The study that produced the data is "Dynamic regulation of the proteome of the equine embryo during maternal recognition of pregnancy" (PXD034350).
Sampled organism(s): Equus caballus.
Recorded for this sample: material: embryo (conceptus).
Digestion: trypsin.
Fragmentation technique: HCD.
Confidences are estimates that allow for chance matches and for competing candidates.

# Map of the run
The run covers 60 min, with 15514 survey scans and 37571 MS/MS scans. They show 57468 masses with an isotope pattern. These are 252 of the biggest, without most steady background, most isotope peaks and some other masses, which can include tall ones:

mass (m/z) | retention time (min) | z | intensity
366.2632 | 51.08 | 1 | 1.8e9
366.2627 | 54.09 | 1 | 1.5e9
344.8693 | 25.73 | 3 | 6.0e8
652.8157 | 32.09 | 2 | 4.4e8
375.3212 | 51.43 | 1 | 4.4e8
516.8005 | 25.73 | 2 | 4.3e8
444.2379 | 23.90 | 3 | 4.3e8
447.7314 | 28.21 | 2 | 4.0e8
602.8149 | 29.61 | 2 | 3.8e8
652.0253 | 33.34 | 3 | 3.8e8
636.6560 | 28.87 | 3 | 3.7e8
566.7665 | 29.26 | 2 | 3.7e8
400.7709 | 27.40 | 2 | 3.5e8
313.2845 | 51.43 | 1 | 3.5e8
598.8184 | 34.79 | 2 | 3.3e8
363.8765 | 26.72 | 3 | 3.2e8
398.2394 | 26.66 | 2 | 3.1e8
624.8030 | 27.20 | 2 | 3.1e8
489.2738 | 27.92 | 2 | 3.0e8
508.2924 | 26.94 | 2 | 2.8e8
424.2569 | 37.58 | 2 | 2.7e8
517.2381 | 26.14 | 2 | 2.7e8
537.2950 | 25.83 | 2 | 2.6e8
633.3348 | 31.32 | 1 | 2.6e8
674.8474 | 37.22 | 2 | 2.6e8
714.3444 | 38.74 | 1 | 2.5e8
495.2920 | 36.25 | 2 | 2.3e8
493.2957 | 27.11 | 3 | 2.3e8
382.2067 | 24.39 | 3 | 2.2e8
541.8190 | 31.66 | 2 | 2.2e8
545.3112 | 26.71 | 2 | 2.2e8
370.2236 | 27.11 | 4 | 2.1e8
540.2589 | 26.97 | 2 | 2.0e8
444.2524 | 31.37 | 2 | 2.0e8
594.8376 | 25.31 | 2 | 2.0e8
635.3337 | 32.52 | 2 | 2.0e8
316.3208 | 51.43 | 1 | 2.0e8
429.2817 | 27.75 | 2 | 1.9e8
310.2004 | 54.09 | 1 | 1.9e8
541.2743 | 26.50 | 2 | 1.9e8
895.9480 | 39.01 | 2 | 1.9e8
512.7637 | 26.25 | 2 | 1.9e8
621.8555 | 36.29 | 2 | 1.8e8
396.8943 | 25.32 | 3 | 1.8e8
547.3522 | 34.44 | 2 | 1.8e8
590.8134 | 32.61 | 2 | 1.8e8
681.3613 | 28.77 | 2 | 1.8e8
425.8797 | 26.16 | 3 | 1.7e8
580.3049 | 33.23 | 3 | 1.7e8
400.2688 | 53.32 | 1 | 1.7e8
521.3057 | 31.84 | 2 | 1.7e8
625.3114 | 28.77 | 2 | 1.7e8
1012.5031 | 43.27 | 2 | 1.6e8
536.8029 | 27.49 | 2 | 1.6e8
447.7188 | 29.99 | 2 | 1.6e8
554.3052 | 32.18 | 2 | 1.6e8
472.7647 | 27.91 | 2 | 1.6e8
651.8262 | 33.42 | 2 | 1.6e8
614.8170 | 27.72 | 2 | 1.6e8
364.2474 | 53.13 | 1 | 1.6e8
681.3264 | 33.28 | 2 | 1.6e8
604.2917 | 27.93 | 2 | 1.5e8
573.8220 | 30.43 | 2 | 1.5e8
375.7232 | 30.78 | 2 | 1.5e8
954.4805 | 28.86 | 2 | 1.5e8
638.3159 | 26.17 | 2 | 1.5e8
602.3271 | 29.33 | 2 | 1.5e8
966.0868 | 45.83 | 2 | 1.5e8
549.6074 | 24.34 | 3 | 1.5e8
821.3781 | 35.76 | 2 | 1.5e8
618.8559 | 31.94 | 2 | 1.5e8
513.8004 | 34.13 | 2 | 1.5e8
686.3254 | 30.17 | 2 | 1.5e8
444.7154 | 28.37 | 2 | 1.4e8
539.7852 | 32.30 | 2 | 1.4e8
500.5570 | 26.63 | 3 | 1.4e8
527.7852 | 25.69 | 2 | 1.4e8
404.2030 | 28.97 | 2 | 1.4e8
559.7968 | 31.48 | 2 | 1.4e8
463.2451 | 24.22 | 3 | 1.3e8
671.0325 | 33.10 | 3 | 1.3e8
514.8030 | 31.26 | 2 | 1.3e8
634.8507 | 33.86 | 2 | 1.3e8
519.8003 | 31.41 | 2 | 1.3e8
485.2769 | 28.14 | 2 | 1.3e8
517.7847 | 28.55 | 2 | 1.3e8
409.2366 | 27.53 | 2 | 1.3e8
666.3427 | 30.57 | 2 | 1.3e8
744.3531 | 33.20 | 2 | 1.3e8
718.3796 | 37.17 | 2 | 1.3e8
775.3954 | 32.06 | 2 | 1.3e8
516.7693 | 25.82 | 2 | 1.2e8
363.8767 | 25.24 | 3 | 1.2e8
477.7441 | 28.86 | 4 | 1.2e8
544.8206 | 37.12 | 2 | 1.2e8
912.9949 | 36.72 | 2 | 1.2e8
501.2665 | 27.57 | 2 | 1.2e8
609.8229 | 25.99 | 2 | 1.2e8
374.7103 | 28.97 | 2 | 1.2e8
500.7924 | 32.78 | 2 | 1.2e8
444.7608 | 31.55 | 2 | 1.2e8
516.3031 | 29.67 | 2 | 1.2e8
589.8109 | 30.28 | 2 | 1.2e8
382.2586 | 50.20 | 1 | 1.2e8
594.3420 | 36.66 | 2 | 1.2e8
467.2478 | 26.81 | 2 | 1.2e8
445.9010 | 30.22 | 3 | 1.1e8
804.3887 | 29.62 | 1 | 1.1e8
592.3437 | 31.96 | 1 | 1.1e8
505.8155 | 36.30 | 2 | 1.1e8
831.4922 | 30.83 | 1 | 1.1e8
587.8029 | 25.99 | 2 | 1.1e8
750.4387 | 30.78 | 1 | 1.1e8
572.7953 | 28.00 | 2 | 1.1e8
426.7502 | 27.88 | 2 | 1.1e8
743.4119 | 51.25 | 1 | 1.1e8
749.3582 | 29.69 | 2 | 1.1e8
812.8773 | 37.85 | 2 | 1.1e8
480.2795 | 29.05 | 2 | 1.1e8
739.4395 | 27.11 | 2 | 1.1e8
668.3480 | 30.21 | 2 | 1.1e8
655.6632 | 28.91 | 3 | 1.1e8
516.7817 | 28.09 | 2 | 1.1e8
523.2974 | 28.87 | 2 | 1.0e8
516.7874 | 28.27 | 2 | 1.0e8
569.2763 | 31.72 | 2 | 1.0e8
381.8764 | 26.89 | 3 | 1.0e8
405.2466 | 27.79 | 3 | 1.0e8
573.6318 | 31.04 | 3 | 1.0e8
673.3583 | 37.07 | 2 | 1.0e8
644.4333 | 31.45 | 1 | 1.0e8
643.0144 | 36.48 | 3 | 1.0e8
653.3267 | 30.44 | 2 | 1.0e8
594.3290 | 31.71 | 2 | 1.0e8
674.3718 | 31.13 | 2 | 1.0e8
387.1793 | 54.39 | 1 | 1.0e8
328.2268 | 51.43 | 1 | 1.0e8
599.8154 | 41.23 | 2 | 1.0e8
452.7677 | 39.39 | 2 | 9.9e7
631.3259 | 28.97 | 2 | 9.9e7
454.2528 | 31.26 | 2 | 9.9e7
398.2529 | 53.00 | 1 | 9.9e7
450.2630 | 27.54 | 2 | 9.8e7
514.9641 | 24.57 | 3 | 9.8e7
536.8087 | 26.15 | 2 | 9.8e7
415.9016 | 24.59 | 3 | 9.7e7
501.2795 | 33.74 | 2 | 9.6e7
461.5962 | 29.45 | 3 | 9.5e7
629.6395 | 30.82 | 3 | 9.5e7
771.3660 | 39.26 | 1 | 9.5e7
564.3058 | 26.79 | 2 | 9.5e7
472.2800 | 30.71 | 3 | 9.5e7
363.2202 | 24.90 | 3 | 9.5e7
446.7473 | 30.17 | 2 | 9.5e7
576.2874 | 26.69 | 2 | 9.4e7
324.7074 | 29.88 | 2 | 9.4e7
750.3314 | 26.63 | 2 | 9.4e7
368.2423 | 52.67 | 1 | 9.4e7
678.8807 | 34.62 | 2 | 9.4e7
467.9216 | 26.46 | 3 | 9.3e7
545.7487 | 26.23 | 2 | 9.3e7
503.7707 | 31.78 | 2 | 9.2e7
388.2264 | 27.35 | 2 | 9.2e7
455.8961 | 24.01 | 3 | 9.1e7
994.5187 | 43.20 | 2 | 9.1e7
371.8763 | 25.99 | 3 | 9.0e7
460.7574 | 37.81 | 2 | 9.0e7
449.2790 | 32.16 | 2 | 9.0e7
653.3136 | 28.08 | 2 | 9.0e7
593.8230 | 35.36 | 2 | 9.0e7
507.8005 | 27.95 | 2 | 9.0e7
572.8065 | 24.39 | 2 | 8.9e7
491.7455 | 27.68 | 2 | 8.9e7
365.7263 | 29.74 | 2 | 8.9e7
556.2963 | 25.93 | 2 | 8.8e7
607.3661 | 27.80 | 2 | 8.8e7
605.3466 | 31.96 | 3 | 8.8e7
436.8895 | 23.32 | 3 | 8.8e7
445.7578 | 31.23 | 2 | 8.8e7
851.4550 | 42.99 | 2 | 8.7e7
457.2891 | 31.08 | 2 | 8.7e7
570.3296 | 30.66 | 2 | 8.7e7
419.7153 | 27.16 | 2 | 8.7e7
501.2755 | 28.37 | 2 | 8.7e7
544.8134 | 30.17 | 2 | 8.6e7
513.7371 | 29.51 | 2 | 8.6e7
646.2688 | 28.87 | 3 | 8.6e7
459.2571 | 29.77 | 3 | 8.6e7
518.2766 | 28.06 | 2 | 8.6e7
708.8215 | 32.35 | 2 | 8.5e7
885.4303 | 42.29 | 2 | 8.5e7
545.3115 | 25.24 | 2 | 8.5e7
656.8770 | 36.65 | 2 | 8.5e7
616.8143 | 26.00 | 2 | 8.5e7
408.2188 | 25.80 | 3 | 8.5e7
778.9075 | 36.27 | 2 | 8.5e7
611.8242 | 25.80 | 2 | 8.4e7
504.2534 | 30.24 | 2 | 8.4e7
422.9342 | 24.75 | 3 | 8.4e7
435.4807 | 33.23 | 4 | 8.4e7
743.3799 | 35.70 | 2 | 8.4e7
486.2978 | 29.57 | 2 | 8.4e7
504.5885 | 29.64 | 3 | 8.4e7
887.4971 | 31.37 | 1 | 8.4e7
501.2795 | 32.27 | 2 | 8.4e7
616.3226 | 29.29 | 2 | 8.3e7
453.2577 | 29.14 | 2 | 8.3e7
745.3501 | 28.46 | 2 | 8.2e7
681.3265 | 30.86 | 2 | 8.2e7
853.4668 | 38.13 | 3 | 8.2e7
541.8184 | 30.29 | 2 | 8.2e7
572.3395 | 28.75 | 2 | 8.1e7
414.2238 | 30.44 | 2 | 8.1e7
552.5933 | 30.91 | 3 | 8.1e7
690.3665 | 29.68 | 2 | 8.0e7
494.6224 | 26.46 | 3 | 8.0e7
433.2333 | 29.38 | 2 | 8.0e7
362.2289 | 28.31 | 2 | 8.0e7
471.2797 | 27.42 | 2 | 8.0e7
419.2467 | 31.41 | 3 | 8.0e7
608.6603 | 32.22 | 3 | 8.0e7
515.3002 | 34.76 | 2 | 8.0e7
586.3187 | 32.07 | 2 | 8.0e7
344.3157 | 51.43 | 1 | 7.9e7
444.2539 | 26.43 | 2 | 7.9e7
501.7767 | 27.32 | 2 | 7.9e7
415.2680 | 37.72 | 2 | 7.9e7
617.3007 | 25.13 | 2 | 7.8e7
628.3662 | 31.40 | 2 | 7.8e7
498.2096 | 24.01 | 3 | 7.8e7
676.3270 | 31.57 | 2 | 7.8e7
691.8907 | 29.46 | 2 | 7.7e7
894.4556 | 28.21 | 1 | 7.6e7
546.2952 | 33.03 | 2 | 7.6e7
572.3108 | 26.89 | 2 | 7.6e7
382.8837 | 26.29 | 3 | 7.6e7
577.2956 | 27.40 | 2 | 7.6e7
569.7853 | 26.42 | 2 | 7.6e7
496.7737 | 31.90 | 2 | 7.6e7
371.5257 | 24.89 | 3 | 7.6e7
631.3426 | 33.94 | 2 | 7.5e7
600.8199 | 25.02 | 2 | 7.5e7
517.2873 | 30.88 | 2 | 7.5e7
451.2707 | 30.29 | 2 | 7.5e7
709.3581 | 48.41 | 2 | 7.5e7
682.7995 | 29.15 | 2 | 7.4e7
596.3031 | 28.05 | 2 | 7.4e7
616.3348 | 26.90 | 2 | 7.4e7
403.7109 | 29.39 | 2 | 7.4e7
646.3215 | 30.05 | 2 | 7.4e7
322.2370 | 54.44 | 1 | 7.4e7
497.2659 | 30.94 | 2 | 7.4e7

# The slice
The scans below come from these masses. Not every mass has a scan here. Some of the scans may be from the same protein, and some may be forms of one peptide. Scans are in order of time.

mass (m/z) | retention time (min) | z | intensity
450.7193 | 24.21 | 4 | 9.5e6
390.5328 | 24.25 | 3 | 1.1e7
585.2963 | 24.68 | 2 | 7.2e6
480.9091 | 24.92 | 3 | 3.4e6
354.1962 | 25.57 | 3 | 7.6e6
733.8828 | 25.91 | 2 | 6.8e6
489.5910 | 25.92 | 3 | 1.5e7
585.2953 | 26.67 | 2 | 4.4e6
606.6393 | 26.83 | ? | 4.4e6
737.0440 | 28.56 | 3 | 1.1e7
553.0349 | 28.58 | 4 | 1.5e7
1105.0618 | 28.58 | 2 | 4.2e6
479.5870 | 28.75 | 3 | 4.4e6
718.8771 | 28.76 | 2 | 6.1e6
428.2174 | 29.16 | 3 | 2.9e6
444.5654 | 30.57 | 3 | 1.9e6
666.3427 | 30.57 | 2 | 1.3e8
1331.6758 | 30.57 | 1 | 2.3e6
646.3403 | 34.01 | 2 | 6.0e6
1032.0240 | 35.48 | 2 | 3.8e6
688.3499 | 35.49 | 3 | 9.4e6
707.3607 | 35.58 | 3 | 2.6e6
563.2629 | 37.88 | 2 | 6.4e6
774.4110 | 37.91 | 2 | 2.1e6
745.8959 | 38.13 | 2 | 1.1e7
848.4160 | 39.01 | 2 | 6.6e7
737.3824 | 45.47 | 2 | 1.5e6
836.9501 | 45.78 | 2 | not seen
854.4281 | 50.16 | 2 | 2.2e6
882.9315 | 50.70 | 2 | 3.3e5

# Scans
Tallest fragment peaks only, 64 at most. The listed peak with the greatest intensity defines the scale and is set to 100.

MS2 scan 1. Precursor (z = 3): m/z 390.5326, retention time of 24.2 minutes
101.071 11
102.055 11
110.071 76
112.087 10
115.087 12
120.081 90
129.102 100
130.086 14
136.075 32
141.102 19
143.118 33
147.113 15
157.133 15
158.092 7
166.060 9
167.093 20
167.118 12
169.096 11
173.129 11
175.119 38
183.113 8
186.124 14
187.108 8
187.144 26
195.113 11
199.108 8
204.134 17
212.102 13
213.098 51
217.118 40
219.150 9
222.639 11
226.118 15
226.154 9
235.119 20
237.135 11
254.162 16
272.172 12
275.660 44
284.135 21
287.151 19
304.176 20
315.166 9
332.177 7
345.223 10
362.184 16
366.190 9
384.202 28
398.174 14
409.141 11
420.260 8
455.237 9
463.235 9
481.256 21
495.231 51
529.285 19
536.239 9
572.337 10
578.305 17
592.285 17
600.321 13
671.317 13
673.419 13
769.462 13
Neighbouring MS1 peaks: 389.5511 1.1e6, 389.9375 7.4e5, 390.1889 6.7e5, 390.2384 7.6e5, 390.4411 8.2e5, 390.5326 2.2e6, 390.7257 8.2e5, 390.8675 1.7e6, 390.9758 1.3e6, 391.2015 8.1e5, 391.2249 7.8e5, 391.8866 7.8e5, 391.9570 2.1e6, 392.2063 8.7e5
Matched peaks: y1 +H[Carbamidomethyl] = 213.10, y2 +A = 284.14, y3 +N = 398.17, y4 +P = 495.23, y5 +P = 592.29, b3 +FVH = 384.20, b4 +P = 481.26, b5 +P = 578.31, b3-H2O = 366.19, a2 = 219.15, imm H = 110.07, imm F = 120.08
Top hit: FVHPPPPNAH[Carbamidomethyl]
Assignment confidence: 90%
Protein: Keratin, type I cytoskeletal 19 (A0A3Q2L5E0) (or a close relative)

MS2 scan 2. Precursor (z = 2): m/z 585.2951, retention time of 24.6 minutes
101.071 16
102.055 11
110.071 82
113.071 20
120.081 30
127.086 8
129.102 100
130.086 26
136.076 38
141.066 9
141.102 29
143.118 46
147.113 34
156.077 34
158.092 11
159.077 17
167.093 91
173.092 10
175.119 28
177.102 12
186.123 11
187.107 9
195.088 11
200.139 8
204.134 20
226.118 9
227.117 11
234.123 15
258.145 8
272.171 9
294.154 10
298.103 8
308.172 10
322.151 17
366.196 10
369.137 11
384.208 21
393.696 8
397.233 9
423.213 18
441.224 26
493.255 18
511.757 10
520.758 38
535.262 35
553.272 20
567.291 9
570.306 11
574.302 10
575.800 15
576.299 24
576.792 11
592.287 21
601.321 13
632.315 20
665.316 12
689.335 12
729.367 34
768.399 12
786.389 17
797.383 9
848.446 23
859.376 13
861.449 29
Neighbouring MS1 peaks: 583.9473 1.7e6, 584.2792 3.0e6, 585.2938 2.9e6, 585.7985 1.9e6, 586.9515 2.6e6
Matched peaks: -
Top hit: not identified

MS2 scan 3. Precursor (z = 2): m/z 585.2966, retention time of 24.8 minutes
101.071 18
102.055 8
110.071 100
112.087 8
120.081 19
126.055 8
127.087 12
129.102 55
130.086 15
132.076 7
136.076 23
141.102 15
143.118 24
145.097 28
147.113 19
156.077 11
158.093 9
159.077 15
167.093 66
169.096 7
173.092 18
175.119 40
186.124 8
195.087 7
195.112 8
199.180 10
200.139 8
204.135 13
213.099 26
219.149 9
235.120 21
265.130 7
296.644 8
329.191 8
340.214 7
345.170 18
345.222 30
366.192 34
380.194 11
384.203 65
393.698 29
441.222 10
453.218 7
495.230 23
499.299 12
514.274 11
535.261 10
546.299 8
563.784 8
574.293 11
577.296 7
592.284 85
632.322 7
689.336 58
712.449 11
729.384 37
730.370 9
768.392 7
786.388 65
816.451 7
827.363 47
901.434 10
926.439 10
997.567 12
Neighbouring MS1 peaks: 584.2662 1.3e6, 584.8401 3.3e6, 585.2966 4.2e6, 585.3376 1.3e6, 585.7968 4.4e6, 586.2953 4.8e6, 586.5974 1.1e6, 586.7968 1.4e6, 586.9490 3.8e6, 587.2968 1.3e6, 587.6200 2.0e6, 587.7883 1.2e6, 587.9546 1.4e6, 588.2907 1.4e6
The same neutral mass as scan 1, in a different charge state. Shared peaks include that scan's b3, y1, y4 and y5.
Matched peaks: y1 +H[Carbamidomethyl] = 213.10, y4 +PNA = 495.23, y5 +P = 592.28, y5^2 = 296.64, y6 +P = 689.34, y6^2 = 345.17, y7 +P = 786.39, y7^2 = 393.70, b3 +FVH = 384.20, y1-H2O = 195.09, b3-H2O = 366.19, a2 = 219.15, internal-PP = 195.11, internal-HP = 235.12, internal-PPNA = 380.19, imm H = 110.07, imm F = 120.08
Top hit: FVHPPPPNAH[Carbamidomethyl]
Assignment confidence: 75%
Protein: Keratin, type I cytoskeletal 19 (A0A3Q2L5E0) (or a close relative), if the peptide is right

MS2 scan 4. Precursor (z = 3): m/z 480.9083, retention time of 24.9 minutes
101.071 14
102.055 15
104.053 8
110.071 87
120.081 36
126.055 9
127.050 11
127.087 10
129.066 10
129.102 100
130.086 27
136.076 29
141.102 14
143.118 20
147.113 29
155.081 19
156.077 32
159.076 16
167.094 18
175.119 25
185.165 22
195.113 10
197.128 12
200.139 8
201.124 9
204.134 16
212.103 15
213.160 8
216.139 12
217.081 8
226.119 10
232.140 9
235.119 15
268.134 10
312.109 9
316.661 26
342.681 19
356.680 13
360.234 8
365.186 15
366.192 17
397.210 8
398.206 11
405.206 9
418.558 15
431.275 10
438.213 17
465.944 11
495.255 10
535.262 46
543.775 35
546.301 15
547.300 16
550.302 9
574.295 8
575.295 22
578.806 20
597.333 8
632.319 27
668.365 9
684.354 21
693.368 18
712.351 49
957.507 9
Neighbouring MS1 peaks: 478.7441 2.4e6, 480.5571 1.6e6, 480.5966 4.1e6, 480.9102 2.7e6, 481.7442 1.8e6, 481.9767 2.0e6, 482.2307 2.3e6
Matched peaks: y1 +H = 156.08, y4 +PNA = 438.21, y5 +P = 535.26, y5^2 = 268.13, y6 +P = 632.32, y6^2 = 316.66, y7^2 +P = 365.19, b5 = 575.30, b6 +H = 712.35, b6^2 = 356.68, b7^2 +P = 405.21, a5 = 547.30, a6 = 684.35, internal-PPPPNA = 574.30, imm H = 110.07, imm F = 120.08
Top hit: DGRFVHPPPPNAH
Assignment confidence: 99%
Protein: Keratin, type I cytoskeletal 19 (A0A3Q2L5E0) (or a close relative)

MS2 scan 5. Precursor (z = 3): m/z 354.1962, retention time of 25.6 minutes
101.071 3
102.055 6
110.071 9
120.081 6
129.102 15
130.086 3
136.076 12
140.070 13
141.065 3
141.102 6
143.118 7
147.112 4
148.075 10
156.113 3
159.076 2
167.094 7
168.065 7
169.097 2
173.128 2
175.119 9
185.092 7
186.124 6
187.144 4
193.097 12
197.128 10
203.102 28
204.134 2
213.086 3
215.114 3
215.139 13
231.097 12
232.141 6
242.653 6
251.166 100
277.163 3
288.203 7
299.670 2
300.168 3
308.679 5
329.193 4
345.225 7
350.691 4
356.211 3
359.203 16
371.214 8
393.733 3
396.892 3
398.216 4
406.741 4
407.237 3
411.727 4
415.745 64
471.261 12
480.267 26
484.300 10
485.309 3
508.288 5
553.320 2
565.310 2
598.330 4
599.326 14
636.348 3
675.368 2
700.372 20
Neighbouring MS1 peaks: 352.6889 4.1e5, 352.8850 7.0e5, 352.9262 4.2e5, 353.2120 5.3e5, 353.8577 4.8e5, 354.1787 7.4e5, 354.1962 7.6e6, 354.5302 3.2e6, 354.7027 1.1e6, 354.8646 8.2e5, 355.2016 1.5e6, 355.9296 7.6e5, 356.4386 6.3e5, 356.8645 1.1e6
Matched peaks: -
Top hit: unidentified

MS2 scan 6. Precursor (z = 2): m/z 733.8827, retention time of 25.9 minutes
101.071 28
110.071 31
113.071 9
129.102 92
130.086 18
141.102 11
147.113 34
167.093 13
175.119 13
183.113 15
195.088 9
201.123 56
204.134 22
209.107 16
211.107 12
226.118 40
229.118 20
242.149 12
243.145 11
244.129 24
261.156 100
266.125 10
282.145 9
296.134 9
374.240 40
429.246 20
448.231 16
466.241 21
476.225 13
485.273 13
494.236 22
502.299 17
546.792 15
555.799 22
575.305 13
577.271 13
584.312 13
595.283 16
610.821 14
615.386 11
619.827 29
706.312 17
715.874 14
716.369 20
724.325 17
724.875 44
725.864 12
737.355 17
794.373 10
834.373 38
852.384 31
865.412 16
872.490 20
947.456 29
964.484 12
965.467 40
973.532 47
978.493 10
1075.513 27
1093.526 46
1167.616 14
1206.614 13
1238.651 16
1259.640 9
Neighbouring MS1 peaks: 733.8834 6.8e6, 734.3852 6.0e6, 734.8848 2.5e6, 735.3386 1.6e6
Matched peaks: y1 +K = 147.11, y2 +N = 261.16, y3 +I = 374.24, y4 +Q = 502.30, y5 +L = 615.39, y7 +EQ = 872.49, y8 +T = 973.53, y9^2 +H = 555.80, y10 +G = 1167.62, y10^2 = 584.31, y11 +A = 1238.65, y11^2 = 619.83, b2 +EV = 229.12, b5 +AGH = 494.24, b6 +T = 595.28, b7 +E = 724.33, b8 +Q = 852.38, b9 +L = 965.47, b10 +Q = 1093.53, b11 +I = 1206.61, y1-H2O = 129.10, y1-NH3 = 130.09, y2-H2O = 243.15, y2-NH3 = 244.13, y4-NH3 = 485.27, y9-H2O^2 = 546.79, y10-H2O^2 = 575.31, y11-H2O^2 = 610.82, b2-H2O = 211.11, b3-H2O = 282.15, b5-H2O = 476.23, b6-H2O = 577.27, b7-H2O = 706.31, b8-H2O = 834.37, b9-H2O = 947.46, b10-H2O = 1075.51, a2 = 201.12, a5 = 466.24, prec-H2O^2 = 724.88, internal-GH-CO = 167.09, internal-GH = 195.09, internal-QL = 242.15, internal-AGH = 266.13, internal-GHT = 296.13, imm Q = 101.07, imm H = 110.07
Top hit: EVAGHTEQLQINK
Assignment confidence: 99%
Protein: Keratin, type I cytoskeletal 19 (A0A3Q2L5E0) (or a close relative)

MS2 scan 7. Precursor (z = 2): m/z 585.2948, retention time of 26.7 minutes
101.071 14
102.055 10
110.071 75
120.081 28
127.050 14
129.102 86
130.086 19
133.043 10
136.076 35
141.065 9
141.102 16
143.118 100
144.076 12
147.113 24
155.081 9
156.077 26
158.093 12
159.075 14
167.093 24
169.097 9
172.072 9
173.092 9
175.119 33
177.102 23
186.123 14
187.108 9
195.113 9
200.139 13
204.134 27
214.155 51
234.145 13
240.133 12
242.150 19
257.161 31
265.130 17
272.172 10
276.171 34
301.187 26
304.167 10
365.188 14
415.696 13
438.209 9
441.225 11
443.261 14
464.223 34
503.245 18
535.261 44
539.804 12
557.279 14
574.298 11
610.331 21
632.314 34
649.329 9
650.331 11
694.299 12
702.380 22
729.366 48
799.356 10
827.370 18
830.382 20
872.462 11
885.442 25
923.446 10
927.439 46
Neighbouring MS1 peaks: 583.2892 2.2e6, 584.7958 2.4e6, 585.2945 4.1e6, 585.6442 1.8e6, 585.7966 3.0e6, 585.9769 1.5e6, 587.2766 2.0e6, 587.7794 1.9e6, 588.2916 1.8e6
Relative to scan 4, the neutral mass is about 271.13 Da lighter. Recurring here: that scan's y1, y4, y5, y6 and y7^2. Moved by the same mass: that scan's b6 to 441.23 (b3 here).
Matched peaks: y1 +H = 156.08, y4 +PNA = 438.21, y5 +P = 535.26, y6 +P = 632.31, y7 +P = 729.37, y7^2 = 365.19, y8 +H[Carbamidomethyl] = 923.45, b3 +FVH[Carbamidomethyl] = 441.23, y9-NH3^2 = 503.25, internal-PPPPNA = 574.30, imm H = 110.07, imm F = 120.08
Top hit: FVH[Carbamidomethyl]PPPPNAH
Assignment confidence: 60%
Could also be: [Carbamidomethyl]-FVHPPPPNAH 10%
Same sequence; the site is what is uncertain.
Protein: Keratin, type I cytoskeletal 19 (A0A3Q2L5E0) (or a close relative), if the peptide is right

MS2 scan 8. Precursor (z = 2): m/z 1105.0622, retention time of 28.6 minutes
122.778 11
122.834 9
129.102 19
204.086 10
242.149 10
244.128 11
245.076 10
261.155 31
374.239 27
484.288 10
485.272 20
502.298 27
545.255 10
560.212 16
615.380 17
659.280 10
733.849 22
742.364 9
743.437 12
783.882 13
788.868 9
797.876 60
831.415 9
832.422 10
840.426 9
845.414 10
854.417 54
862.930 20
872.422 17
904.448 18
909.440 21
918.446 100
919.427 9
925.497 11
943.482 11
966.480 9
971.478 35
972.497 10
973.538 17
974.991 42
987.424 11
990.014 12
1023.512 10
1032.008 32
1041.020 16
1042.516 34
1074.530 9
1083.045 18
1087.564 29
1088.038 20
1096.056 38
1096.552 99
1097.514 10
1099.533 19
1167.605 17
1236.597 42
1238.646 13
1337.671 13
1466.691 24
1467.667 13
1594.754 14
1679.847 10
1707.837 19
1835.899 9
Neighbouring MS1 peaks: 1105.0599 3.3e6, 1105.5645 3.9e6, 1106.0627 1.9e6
Relative to scan 6, this peptide measures about 742.36 Da heavier. Shared peaks include that scan's y2, y3, y4, y5, y8, y10 and y11. Shifted by that mass: scan 6's b2 to 971.48 (b8 here), b5 to 1236.60 (b11 here), b7 to 1466.69 (b13 here), b8 to 1594.75 (b14 here), b9 to 1707.84 (b15 here).
Matched peaks: y2 +NK = 261.16, y3 +I = 374.24, y4 +Q = 502.30, y5 +L = 615.38, y6 +Q = 743.44, y8 +TE = 973.54, y10 +GH = 1167.61, y11 +A = 1238.65, y16^2 = 925.50, y17^2 +E = 990.01, b7 = 872.42, b8 +V = 971.48, b9 +A = 1042.52, b10 +G = 1099.53, b11 +H = 1236.60, b13 +TE = 1466.69, b13^2 = 733.85, b14 +Q = 1594.75, b14^2 = 797.88, b15 +L = 1707.84, b15^2 = 854.42, b16 +Q = 1835.90, b16^2 = 918.45, b17^2 +I = 974.99, b18^2 +N = 1032.01, y1-H2O = 129.10, y2-NH3 = 244.13, y4-H2O = 484.29, y4-NH3 = 485.27, b14-H2O^2 = 788.87, b15-H2O^2 = 845.41, b16-H2O^2 = 909.44, b17-NH3^2 = 966.48, b18-NH3^2 = 1023.51, a8 = 943.48, prec-H2O^2 = 1096.06, prec-NH3^2 = 1096.55, internal-QL = 242.15
Top hit: TEELNREVAGHTEQLQINK
Assignment confidence: 99%
Protein: Keratin, type I cytoskeletal 19 (A0A3Q2L5E0) (or a close relative)

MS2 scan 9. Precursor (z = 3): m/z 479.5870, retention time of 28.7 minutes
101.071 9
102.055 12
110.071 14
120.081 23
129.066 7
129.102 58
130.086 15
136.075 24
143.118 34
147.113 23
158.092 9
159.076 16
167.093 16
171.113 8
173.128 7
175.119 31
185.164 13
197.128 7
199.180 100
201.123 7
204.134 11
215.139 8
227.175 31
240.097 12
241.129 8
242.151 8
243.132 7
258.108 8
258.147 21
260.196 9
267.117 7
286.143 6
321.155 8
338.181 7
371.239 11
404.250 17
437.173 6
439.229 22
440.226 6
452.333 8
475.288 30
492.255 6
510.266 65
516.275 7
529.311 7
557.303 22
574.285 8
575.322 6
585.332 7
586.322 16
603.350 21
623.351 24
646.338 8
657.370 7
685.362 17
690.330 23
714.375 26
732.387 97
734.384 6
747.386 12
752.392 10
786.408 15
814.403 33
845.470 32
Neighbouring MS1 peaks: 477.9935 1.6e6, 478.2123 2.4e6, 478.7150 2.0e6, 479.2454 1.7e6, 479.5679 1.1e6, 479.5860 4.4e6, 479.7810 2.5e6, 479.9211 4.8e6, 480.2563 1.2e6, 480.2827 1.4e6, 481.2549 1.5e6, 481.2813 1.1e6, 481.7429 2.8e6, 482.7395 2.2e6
Matched peaks: y1 +R = 175.12, y2 +Y = 338.18, y3 +T = 439.23, y4 +A = 510.27, y5 +I = 623.35, y6 +E = 752.39, b3 +TRL = 371.24, b4 +E[Carbamidomethyl] = 557.30, b5 +Q = 685.36, b6 +E = 814.40, y1-NH3 = 158.09, y2-NH3 = 321.16, y4-H2O = 492.26, y6-H2O = 734.38, b2-NH3 = 241.13, a4 = 529.31, a5 = 657.37, a6 = 786.41, imm Q = 101.07, imm E = 102.06, imm Y = 136.08
Top hit: TRLE[Carbamidomethyl]QEIATYR
Assignment confidence: 90%
Protein: Keratin, type I cytoskeletal 19 (A0A3Q2L5E0) (or a close relative)

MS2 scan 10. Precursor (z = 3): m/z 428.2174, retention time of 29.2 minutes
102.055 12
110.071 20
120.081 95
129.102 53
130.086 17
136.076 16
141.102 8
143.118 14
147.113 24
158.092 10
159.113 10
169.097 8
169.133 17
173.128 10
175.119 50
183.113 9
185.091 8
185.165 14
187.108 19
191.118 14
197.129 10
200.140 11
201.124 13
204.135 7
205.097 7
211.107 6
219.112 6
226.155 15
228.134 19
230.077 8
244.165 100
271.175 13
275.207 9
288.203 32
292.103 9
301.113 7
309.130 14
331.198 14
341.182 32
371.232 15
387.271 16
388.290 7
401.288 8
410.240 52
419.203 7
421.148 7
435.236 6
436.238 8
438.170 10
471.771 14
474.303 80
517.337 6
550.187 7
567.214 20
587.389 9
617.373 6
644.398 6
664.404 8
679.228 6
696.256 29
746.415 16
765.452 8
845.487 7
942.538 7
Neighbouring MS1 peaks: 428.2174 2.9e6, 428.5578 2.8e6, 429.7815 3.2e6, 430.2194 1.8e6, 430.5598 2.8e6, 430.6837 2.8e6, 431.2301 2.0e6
Matched peaks: y1 +R = 175.12, y2 +L = 288.20, y3 +V = 387.27, y4 +S = 474.30, y5 +I = 587.39, b2 +[Carbamidomethyl]-NH = 309.13, b3 +E = 438.17, b4 +E = 567.21, b5 +E = 696.26, y1-NH3 = 158.09, y2-NH3 = 271.18, b2-NH3 = 292.10, b3-NH3 = 421.15, b4-NH3 = 550.19, b5-NH3 = 679.23, imm E = 102.06, imm H = 110.07
Top hit: [Carbamidomethyl]-NHEEEISVLR
Assignment confidence: 50%
Could also be: NH[Carbamidomethyl]EEEISVLR 25%
Same sequence; the site is what is uncertain.
Protein: Keratin, type I cytoskeletal 19 (A0A3Q2L5E0) (or a close relative), if the peptide is right

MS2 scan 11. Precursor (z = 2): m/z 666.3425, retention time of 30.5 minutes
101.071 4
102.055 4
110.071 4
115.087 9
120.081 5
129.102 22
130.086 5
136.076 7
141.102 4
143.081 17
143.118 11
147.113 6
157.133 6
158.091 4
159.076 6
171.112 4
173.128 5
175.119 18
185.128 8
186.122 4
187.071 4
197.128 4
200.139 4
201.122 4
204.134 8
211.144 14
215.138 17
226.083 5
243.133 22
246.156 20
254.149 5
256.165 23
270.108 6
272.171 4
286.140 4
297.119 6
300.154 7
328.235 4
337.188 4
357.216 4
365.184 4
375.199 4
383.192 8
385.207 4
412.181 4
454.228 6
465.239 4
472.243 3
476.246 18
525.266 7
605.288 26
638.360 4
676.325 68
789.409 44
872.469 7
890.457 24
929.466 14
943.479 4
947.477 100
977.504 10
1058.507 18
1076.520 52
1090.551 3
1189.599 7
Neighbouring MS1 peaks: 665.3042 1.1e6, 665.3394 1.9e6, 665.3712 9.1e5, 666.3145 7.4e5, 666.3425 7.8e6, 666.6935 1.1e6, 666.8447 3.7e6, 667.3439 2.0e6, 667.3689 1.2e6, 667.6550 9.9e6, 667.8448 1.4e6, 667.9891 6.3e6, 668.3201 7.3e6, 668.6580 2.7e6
Matched peaks: y1 +R = 175.12, y2 +A = 246.16, y3 +E = 375.20, y4 +T = 476.25, y5 +E = 605.29, y6 +A = 676.33, y7 +L = 789.41, y8 +T = 890.46, y9 +G = 947.48, y10 +E = 1076.52, y11 +L = 1189.60, b2 +AA = 143.08, b3 +L = 256.17, b4 +E = 385.21, y1-NH3 = 158.09, y9-H2O = 929.47, y9-H2O^2 = 465.24, y10-H2O = 1058.51, b6-H2O = 525.27, a2 = 115.09, internal-AL-CO = 157.13, internal-GT = 159.08, internal-AL = 185.13, internal-EG = 187.07, internal-TL-H2O = 197.13, internal-TL = 215.14, internal-LE = 243.13, internal-LEG = 300.15, imm E = 102.06
Top hit: AALEGTLAETEAR
Assignment confidence: 99%
Protein: Keratin, type I cytoskeletal 19 (A0A3Q2L5E0) (or a close relative)

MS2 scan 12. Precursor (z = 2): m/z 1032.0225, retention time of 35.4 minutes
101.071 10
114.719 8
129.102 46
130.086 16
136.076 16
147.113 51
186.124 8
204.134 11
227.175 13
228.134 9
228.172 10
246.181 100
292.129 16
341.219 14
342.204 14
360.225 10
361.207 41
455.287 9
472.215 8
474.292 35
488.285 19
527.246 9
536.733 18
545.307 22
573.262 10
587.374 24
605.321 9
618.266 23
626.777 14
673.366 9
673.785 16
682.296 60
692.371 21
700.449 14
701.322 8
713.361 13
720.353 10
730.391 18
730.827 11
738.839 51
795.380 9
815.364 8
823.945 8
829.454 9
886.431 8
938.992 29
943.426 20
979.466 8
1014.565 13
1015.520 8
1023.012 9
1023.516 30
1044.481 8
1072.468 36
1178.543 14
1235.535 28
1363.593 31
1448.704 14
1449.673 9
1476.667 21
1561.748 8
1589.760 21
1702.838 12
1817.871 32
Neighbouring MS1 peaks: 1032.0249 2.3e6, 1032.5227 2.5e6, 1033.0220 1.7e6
Matched peaks: y1 +K = 147.11, y2 +V = 246.18, y3 +D = 361.21, y4 +L = 474.29, y5 +L = 587.37, y13^2 = 823.95, y15^2 +TE = 938.99, b5 = 573.26, b6 +Q = 701.32, b7 +N = 815.36, b8 +Q = 943.43, b8^2 = 472.22, b9 +E = 1072.47, b9^2 = 536.73, b10 +Y = 1235.54, b10^2 = 618.27, b11 +Q = 1363.59, b11^2 = 682.30, b12 +L = 1476.67, b12^2 = 738.84, b13 +L = 1589.76, b13^2 = 795.38, b14 +L = 1702.84, b15 +D = 1817.87, y1-H2O = 129.10, y1-NH3 = 130.09, y2-H2O = 228.17, b11-NH3^2 = 673.79, prec-H2O^2 = 1023.01, prec-NH3^2 = 1023.52, internal-LL = 227.18, internal-YQ = 292.13, internal-LLD = 342.20, internal-LLLD = 455.29, imm Q = 101.07, imm Y = 136.08
Top hit: ADTERQNQEYQLLLDVK
Assignment confidence: 99%
Protein: Keratin, type I cytoskeletal 19 (A0A3Q2L5E0) (or a close relative)

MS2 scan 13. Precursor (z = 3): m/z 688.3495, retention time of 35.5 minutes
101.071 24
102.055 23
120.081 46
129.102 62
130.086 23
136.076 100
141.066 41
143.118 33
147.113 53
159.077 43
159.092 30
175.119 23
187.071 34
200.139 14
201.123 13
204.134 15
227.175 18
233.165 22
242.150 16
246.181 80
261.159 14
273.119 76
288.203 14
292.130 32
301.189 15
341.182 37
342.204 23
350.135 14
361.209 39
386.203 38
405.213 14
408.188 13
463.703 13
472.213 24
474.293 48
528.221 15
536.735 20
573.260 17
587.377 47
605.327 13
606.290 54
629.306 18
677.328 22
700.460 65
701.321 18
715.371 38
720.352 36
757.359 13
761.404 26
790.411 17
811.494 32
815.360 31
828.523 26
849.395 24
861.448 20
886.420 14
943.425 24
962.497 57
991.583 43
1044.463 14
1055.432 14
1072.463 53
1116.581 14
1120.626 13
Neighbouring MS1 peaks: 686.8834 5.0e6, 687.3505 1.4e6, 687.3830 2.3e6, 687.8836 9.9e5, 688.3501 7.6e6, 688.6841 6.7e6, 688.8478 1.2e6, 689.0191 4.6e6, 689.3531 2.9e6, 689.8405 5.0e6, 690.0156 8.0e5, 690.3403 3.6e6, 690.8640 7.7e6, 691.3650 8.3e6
Same neutral mass as scan 12, in a different charge state and at about the same time. The peaks in common include scan 12's b8^2, b9, b9^2, y1, y2, y3, y4 and y5.
Matched peaks: y1 +K = 147.11, y2 +V = 246.18, y3 +D = 361.21, y4 +L = 474.29, y5 +L = 587.38, y6 +L = 700.46, y7 +Q = 828.52, y8 +Y = 991.58, y9 +E = 1120.63, b2 +AD = 187.07, b5 +TER = 573.26, b6 +Q = 701.32, b7 +N = 815.36, b7^2 = 408.19, b8 +Q = 943.43, b8^2 = 472.21, b9 +E = 1072.46, b9^2 = 536.74, y1-H2O = 129.10, y1-NH3 = 130.09, y7-NH3 = 811.49, b8-NH3^2 = 463.70, b9-NH3 = 1055.43, b9-NH3^2 = 528.22, a2 = 159.08, a9 = 1044.46, internal-LL = 227.18, internal-QL = 242.15, internal-YQ = 292.13, internal-LLD = 342.20, internal-YQL = 405.21, imm Q = 101.07, imm E = 102.06, imm Y = 136.08
Top hit: ADTERQNQEYQLLLDVK
Assignment confidence: 99%
Protein: Keratin, type I cytoskeletal 19 (A0A3Q2L5E0) (or a close relative)

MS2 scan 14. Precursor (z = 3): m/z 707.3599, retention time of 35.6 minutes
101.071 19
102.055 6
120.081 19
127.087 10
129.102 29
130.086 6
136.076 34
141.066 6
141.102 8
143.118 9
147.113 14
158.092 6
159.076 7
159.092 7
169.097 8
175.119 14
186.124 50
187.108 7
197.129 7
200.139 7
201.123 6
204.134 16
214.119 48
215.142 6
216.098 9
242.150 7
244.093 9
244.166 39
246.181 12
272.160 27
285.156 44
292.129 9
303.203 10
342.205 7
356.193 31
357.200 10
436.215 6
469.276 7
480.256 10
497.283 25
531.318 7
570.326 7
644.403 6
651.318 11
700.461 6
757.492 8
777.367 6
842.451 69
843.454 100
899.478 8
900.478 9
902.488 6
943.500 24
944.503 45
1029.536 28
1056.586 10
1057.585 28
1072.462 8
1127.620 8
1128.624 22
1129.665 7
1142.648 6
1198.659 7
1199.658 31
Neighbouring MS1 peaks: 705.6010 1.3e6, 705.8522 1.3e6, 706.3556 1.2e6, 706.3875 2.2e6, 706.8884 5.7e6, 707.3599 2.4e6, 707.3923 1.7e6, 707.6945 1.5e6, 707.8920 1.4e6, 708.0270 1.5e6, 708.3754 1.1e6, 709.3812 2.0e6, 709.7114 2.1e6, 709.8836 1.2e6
Matched peaks: -
Top hit: no reliable match

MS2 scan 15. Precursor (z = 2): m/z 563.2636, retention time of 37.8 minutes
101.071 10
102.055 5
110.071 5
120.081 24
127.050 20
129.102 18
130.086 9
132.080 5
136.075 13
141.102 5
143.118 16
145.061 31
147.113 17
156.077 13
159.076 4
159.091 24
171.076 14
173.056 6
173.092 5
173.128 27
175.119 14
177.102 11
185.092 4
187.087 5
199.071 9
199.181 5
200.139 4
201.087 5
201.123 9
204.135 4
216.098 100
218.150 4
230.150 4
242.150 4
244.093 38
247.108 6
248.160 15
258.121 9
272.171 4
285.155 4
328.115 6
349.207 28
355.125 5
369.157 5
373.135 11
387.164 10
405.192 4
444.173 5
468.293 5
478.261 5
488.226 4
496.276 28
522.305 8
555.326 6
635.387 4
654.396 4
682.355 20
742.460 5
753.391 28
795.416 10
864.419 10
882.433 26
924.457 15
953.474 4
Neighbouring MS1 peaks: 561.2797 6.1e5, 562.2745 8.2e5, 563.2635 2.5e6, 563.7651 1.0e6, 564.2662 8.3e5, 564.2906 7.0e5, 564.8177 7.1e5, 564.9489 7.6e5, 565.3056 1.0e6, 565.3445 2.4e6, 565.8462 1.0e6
Matched peaks: y1 +K = 147.11, y2 +T = 248.16, y3 +T = 349.21, y4 +F = 496.28, y5 +W = 682.36, y6 +A = 753.39, y7 +E = 882.43, y8 +A = 953.47, b1 +[Carbamidomethyl]-D = 173.06, b2 +A = 244.09, b3 +E = 373.14, b4 +A = 444.17, y1-H2O = 129.10, y1-NH3 = 130.09, y2-H2O = 230.15, y4-H2O = 478.26, y7-H2O = 864.42, b3-H2O = 355.13, a1 = 145.06, a2 = 216.10, internal-AE-CO = 173.09, internal-AE = 201.09, internal-AW = 258.12, internal-EAW-H2O = 369.16, internal-EAW = 387.16, internal-AWF = 405.19, imm E = 102.06, imm F = 120.08, imm W = 159.09
Top hit: [Carbamidomethyl]-DAEAWFTTK
Assignment confidence: 60%
Could also be: D[Carbamidomethyl]AEAWFTTK 30%
Same sequence; the site is what is uncertain.
Protein: Keratin, type I cytoskeletal 19 (A0A3Q2L5E0) (or a close relative)

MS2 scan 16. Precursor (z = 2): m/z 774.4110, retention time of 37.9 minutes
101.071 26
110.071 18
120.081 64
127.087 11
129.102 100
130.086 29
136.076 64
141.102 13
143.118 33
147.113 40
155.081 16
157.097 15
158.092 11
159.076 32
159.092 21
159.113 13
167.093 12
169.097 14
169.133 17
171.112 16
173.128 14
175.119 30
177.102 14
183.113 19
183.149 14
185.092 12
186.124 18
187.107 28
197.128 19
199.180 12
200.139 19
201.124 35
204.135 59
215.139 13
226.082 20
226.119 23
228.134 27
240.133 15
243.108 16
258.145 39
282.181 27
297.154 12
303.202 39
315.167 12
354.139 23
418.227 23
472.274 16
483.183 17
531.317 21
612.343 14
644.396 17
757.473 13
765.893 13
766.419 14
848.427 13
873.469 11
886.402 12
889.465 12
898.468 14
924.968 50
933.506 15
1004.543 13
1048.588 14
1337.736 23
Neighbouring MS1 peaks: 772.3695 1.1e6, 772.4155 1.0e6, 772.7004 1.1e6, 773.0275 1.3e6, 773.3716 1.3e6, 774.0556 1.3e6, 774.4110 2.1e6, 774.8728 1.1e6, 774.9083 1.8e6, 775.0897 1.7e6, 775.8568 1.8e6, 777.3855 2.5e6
Matched peaks: y1 +K[Carbamidomethyl] = 204.14, y2 +V = 303.20, y3 +D = 418.23, y4 +L = 531.32, y5 +L = 644.40, y6 +L = 757.47, y8 +YQ = 1048.59, b2 +QN = 243.11, y1-H2O = 186.12, y1-NH3 = 187.11, b2-NH3 = 226.08, b3-NH3 = 354.14, b4-NH3 = 483.18, b7-H2O = 886.40, a1 = 101.07, prec-NH3^2 = 765.89, imm Y = 136.08
Top hit: QNQEYQLLLDVK[Carbamidomethyl]
Assignment confidence: 25%
Protein: Keratin, type I cytoskeletal 19 (A0A3Q2L5E0) (or a close relative), if the peptide is right

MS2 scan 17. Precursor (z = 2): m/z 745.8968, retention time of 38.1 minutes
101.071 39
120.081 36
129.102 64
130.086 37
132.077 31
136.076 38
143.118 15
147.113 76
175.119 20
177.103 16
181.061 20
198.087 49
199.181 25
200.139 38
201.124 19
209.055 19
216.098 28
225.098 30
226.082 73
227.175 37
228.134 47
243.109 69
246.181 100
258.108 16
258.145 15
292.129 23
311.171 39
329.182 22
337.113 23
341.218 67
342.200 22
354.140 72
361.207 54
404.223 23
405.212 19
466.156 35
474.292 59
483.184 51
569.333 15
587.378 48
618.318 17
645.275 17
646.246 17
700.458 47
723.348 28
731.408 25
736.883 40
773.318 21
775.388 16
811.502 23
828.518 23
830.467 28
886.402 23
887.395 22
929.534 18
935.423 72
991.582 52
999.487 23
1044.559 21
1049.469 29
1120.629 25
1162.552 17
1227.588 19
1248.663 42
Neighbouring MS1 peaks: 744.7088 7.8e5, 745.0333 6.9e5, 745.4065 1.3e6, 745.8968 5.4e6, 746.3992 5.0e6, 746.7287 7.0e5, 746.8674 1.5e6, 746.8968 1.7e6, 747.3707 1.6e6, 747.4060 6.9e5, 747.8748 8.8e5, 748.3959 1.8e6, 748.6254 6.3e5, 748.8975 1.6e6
Compared with scan 13, the neutral mass is about 572.25 Da lighter. The peaks in common include that scan's y2, y3, y4, y5, y6, y7, y8 and y9. Shifted by that mass: scan 13's b7 to 243.11 (b2 here).
Matched peaks: y1 +K = 147.11, y2 +V = 246.18, y3 +D = 361.21, y4 +L = 474.29, y5 +L = 587.38, y6 +L = 700.46, y7 +Q = 828.52, y8 +Y = 991.58, y9 +E = 1120.63, b2 +QN = 243.11, y1-H2O = 129.10, y1-NH3 = 130.09, b2-H2O = 225.10, b2-NH3 = 226.08, b3-NH3 = 354.14, b4-NH3 = 483.18, b5-NH3 = 646.25, b6-H2O = 773.32, b7-H2O = 886.40, b7-NH3 = 887.40, b8-H2O = 999.49, a1 = 101.07, prec-H2O^2 = 736.88, internal-LL-CO = 199.18, internal-LL = 227.18, internal-QE = 258.11, internal-YQ = 292.13, internal-LLD = 342.20, internal-YQL = 405.21, imm Y = 136.08
Top hit: QNQEYQLLLDVK
Assignment confidence: 99%
Protein: Keratin, type I cytoskeletal 19 (A0A3Q2L5E0) (or a close relative)

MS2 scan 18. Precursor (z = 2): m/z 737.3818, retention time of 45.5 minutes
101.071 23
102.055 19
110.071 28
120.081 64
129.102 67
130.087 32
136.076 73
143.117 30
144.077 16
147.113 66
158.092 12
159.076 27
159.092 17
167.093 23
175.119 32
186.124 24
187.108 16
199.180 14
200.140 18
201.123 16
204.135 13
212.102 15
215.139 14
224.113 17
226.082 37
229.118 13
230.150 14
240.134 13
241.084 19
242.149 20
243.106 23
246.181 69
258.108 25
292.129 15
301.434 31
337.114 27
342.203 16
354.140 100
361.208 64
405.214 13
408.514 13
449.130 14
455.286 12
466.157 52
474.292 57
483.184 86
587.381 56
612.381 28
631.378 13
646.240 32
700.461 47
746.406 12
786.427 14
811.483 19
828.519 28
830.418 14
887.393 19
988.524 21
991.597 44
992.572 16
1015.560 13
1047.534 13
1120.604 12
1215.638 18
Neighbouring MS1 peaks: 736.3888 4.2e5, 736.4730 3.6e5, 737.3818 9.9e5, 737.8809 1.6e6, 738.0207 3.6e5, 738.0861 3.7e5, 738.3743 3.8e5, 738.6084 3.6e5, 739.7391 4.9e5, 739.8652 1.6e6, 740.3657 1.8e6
Compared with scan 17, the neutral mass is about 17.03 Da lighter. Recurring here: scan 17's y1, y2, y3, y4, y5, y6 and y7. Moved by the same mass: that scan's b2 to 226.08.
Matched peaks: y1 +K = 147.11, y2 +V = 246.18, y3 +D = 361.21, y4 +L = 474.29, y5 +L = 587.38, y6 +L = 700.46, y7 +Q = 828.52, b2 +[Gln->pyro-Glu]-QN = 226.08, b3 +Q = 354.14, b4 +E = 483.18, b5 +Y = 646.24, b7 +QL = 887.39, y1-H2O = 129.10, y1-NH3 = 130.09, b3-NH3 = 337.11, b4-NH3 = 466.16, internal-LD-CO = 201.12, internal-LD = 229.12, internal-QL = 242.15, internal-NQ = 243.11, internal-QE = 258.11, internal-YQ = 292.13, internal-LLD = 342.20, internal-YQL = 405.21, internal-LLLD = 455.29, imm Q = 101.07, imm E = 102.06, imm Y = 136.08
Top hit: [Gln->pyro-Glu]-QNQEYQLLLDVK
Assignment confidence: 99%
Protein: Keratin, type I cytoskeletal 19 (A0A3Q2L5E0) (or a close relative)

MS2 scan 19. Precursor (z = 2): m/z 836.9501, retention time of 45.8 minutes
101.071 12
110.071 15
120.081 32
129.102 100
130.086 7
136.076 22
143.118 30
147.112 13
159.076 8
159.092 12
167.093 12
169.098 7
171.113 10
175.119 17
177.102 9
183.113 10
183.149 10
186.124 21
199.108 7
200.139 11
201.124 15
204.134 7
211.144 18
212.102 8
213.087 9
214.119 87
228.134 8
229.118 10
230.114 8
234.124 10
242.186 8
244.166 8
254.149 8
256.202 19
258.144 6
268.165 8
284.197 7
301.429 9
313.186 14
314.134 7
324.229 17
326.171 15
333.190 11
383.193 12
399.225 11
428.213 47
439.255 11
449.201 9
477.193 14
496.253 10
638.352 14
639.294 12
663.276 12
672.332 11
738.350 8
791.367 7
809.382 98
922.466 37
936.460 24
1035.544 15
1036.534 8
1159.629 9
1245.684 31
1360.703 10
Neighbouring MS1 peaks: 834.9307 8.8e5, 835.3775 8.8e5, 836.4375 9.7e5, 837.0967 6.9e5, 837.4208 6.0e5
Matched peaks: y1 +K = 147.11, y2 +W = 333.19, y3 +Y = 496.25, y6 +PTD = 809.38, y7 +I = 922.47, y8 +I = 1035.54, y10 +PL = 1245.68, y11 +D = 1360.70, b2 +[Carbamidomethyl]-VG = 214.12, b3 +V = 313.19, b4 +D = 428.21, b6 +PL = 638.35, y1-NH3 = 130.09, y6-H2O = 791.37, b11-H2O = 1159.63, a1 = 129.10, a2 = 186.12, internal-PT-CO = 171.11, internal-PL-CO = 183.15, internal-PT = 199.11, internal-PL = 211.14, internal-DP = 213.09, internal-PTD = 314.13, internal-PLI = 324.23, internal-DPL = 326.17, internal-DPLI = 439.26, internal-PTDY = 477.19, internal-PTDYW = 663.28, imm Y = 136.08, imm W = 159.09
Top hit: [Carbamidomethyl]-VGVDPLIIPTDYWK
Assignment confidence: 75%
Protein: Xaa-Pro aminopeptidase 1 (XPNPEP1, F6VSD4), if the peptide is right

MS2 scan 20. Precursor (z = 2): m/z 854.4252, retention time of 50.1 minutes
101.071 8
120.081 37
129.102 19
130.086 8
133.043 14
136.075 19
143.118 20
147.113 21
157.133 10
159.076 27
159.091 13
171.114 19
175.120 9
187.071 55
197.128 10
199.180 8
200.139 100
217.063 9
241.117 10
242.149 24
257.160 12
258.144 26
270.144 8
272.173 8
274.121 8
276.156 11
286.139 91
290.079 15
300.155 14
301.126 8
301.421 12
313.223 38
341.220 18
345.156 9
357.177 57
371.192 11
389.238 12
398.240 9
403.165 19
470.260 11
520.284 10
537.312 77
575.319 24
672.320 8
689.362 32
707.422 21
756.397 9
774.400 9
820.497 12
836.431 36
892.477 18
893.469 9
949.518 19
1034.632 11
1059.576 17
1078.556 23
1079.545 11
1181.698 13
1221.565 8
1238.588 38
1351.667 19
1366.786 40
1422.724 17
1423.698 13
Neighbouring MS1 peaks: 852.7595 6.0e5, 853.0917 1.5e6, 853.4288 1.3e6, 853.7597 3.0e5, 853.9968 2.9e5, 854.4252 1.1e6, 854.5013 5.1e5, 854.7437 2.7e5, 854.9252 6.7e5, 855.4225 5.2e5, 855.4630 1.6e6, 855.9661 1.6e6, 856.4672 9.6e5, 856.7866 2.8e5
Matched peaks: y1 +K = 147.11, y2 +E = 276.16, y3 +L = 389.24, y4 +W = 575.32, y5 +N = 689.36, y6 +F = 836.43, y7 +L = 949.52, y8 +E = 1078.56, y9 +C[Carbamidomethyl] = 1238.59, y10 +L = 1351.67, b2 +DA = 187.07, b3 +V = 286.14, b4 +A = 357.18, b5 +L = 470.26, y1-H2O = 129.10, y1-NH3 = 130.09, y9-NH3 = 1221.57, a2 = 159.08, a3 = 258.14, internal-AV-CO = 143.12, internal-AV = 171.11, internal-AVA = 242.15, internal-LC[Carbamidomethyl] = 274.12, internal-C[Carbamidomethyl]E = 290.08, internal-ALC[Carbamidomethyl] = 345.16, internal-LC[Carbamidomethyl]E = 403.17, imm F = 120.08, imm C(cam) = 133.04, imm W = 159.09
Top hit: DAVALC[Carbamidomethyl]ELFNWLEK
Assignment confidence: 99%
Protein: Xaa-Pro aminopeptidase 1 (XPNPEP1, F6VSD4)

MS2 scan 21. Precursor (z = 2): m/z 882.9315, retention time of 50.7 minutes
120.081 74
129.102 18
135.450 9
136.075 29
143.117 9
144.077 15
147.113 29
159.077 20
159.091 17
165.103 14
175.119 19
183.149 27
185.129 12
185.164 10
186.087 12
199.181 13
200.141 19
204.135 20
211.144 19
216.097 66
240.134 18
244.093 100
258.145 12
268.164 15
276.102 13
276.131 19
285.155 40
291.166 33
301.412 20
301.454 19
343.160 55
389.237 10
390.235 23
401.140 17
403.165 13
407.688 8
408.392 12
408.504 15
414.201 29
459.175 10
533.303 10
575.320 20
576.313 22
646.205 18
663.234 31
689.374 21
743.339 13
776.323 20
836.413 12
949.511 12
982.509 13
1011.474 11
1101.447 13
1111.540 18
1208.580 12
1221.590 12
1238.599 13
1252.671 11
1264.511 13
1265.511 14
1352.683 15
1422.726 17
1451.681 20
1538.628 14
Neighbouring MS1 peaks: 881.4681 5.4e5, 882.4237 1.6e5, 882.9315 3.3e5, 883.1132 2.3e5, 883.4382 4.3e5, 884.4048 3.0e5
Relative to scan 20, this peptide measures about 57.01 Da heavier. Recurring here: that scan's y1, y3, y4, y5, y7 and y9. Moved by the same mass: scan 20's b3 to 343.16.
Matched peaks: y1 +K = 147.11, y3 +LE = 389.24, y4 +W = 575.32, y5 +N = 689.37, y7 +LF = 949.51, y9 +C[Carbamidomethyl]E = 1238.60, y11 +AL = 1422.73, b2 +[Carbamidomethyl]-DA = 244.09, b3 +V = 343.16, b4 +A = 414.20, y1-H2O = 129.10, y2-H2O = 258.15, a2 = 216.10, internal-LC[Carbamidomethyl]E = 403.17, imm F = 120.08, imm W = 159.09
Top hit: [Carbamidomethyl]-DAVALC[Carbamidomethyl]ELFNWLEK
Assignment confidence: 50%
Could also be: D[Carbamidomethyl]AVALC[Carbamidomethyl]ELFNWLEK 20%
Same sequence; the site is what is uncertain.
Protein: Xaa-Pro aminopeptidase 1 (XPNPEP1, F6VSD4), if the peptide is right

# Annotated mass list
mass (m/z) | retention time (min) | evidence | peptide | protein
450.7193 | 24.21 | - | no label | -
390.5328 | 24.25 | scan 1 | FVHPPPPNAH[Carbamidomethyl] | Keratin, type I cytoskeletal 19 (A0A3Q2L5E0) (or a close relative)
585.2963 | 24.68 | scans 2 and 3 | FVHPPPPNAH[Carbamidomethyl] (uncertain) | Keratin, type I cytoskeletal 19 (A0A3Q2L5E0) (or a close relative), if the peptide is right
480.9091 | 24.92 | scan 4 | DGRFVHPPPPNAH | Keratin, type I cytoskeletal 19 (A0A3Q2L5E0) (or a close relative)
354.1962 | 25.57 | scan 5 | no label | -
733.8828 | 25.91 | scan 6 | EVAGHTEQLQINK | Keratin, type I cytoskeletal 19 (A0A3Q2L5E0) (or a close relative)
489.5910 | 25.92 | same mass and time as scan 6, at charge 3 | EVAGHTEQLQINK | Keratin, type I cytoskeletal 19 (A0A3Q2L5E0) (or a close relative)
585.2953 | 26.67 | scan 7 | FVH[Carbamidomethyl]PPPPNAH (uncertain) | Keratin, type I cytoskeletal 19 (A0A3Q2L5E0) (or a close relative), if the peptide is right
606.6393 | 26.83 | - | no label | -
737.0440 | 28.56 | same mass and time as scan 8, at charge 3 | TEELNREVAGHTEQLQINK | Keratin, type I cytoskeletal 19 (A0A3Q2L5E0) (or a close relative)
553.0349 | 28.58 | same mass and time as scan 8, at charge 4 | TEELNREVAGHTEQLQINK | Keratin, type I cytoskeletal 19 (A0A3Q2L5E0) (or a close relative)
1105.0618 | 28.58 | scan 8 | TEELNREVAGHTEQLQINK | Keratin, type I cytoskeletal 19 (A0A3Q2L5E0) (or a close relative)
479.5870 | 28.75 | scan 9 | TRLE[Carbamidomethyl]QEIATYR | Keratin, type I cytoskeletal 19 (A0A3Q2L5E0) (or a close relative)
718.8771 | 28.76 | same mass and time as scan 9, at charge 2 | TRLE[Carbamidomethyl]QEIATYR | Keratin, type I cytoskeletal 19 (A0A3Q2L5E0) (or a close relative)
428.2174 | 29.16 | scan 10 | [Carbamidomethyl]-NHEEEISVLR (only a guess) | Keratin, type I cytoskeletal 19 (A0A3Q2L5E0) (or a close relative), if the peptide is right
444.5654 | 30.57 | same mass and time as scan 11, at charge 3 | AALEGTLAETEAR | Keratin, type I cytoskeletal 19 (A0A3Q2L5E0) (or a close relative)
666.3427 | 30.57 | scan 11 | AALEGTLAETEAR | Keratin, type I cytoskeletal 19 (A0A3Q2L5E0) (or a close relative)
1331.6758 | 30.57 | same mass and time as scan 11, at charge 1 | AALEGTLAETEAR | Keratin, type I cytoskeletal 19 (A0A3Q2L5E0) (or a close relative)
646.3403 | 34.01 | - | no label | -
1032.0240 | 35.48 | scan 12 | ADTERQNQEYQLLLDVK | Keratin, type I cytoskeletal 19 (A0A3Q2L5E0) (or a close relative)
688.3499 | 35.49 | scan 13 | ADTERQNQEYQLLLDVK | Keratin, type I cytoskeletal 19 (A0A3Q2L5E0) (or a close relative)
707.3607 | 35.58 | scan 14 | no label | -
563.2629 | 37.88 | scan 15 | [Carbamidomethyl]-DAEAWFTTK (site uncertain) | Keratin, type I cytoskeletal 19 (A0A3Q2L5E0) (or a close relative)
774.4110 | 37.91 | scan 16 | QNQEYQLLLDVK[Carbamidomethyl] (only a guess) | Keratin, type I cytoskeletal 19 (A0A3Q2L5E0) (or a close relative), if the peptide is right
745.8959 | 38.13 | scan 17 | QNQEYQLLLDVK | Keratin, type I cytoskeletal 19 (A0A3Q2L5E0) (or a close relative)
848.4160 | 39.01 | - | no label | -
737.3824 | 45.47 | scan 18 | [Gln->pyro-Glu]-QNQEYQLLLDVK | Keratin, type I cytoskeletal 19 (A0A3Q2L5E0) (or a close relative)
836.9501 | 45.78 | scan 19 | [Carbamidomethyl]-VGVDPLIIPTDYWK (uncertain) | XPNPEP1, if the peptide is right
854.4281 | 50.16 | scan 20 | DAVALC[Carbamidomethyl]ELFNWLEK | XPNPEP1
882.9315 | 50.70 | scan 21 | [Carbamidomethyl]-DAVALC[Carbamidomethyl]ELFNWLEK (uncertain) | XPNPEP1, if the peptide is right

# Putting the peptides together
- Scans 1, 4, 6, 8, 9, 11, 12, 13, 15, 17 and 18: 9 peptides of Keratin, type I cytoskeletal 19 (A0A3Q2L5E0). These scans cover residues 266-293, 318-330, 354-381 and 388-400 of its 400 residues. Scans 3, 7, 10 and 16 may belong here too.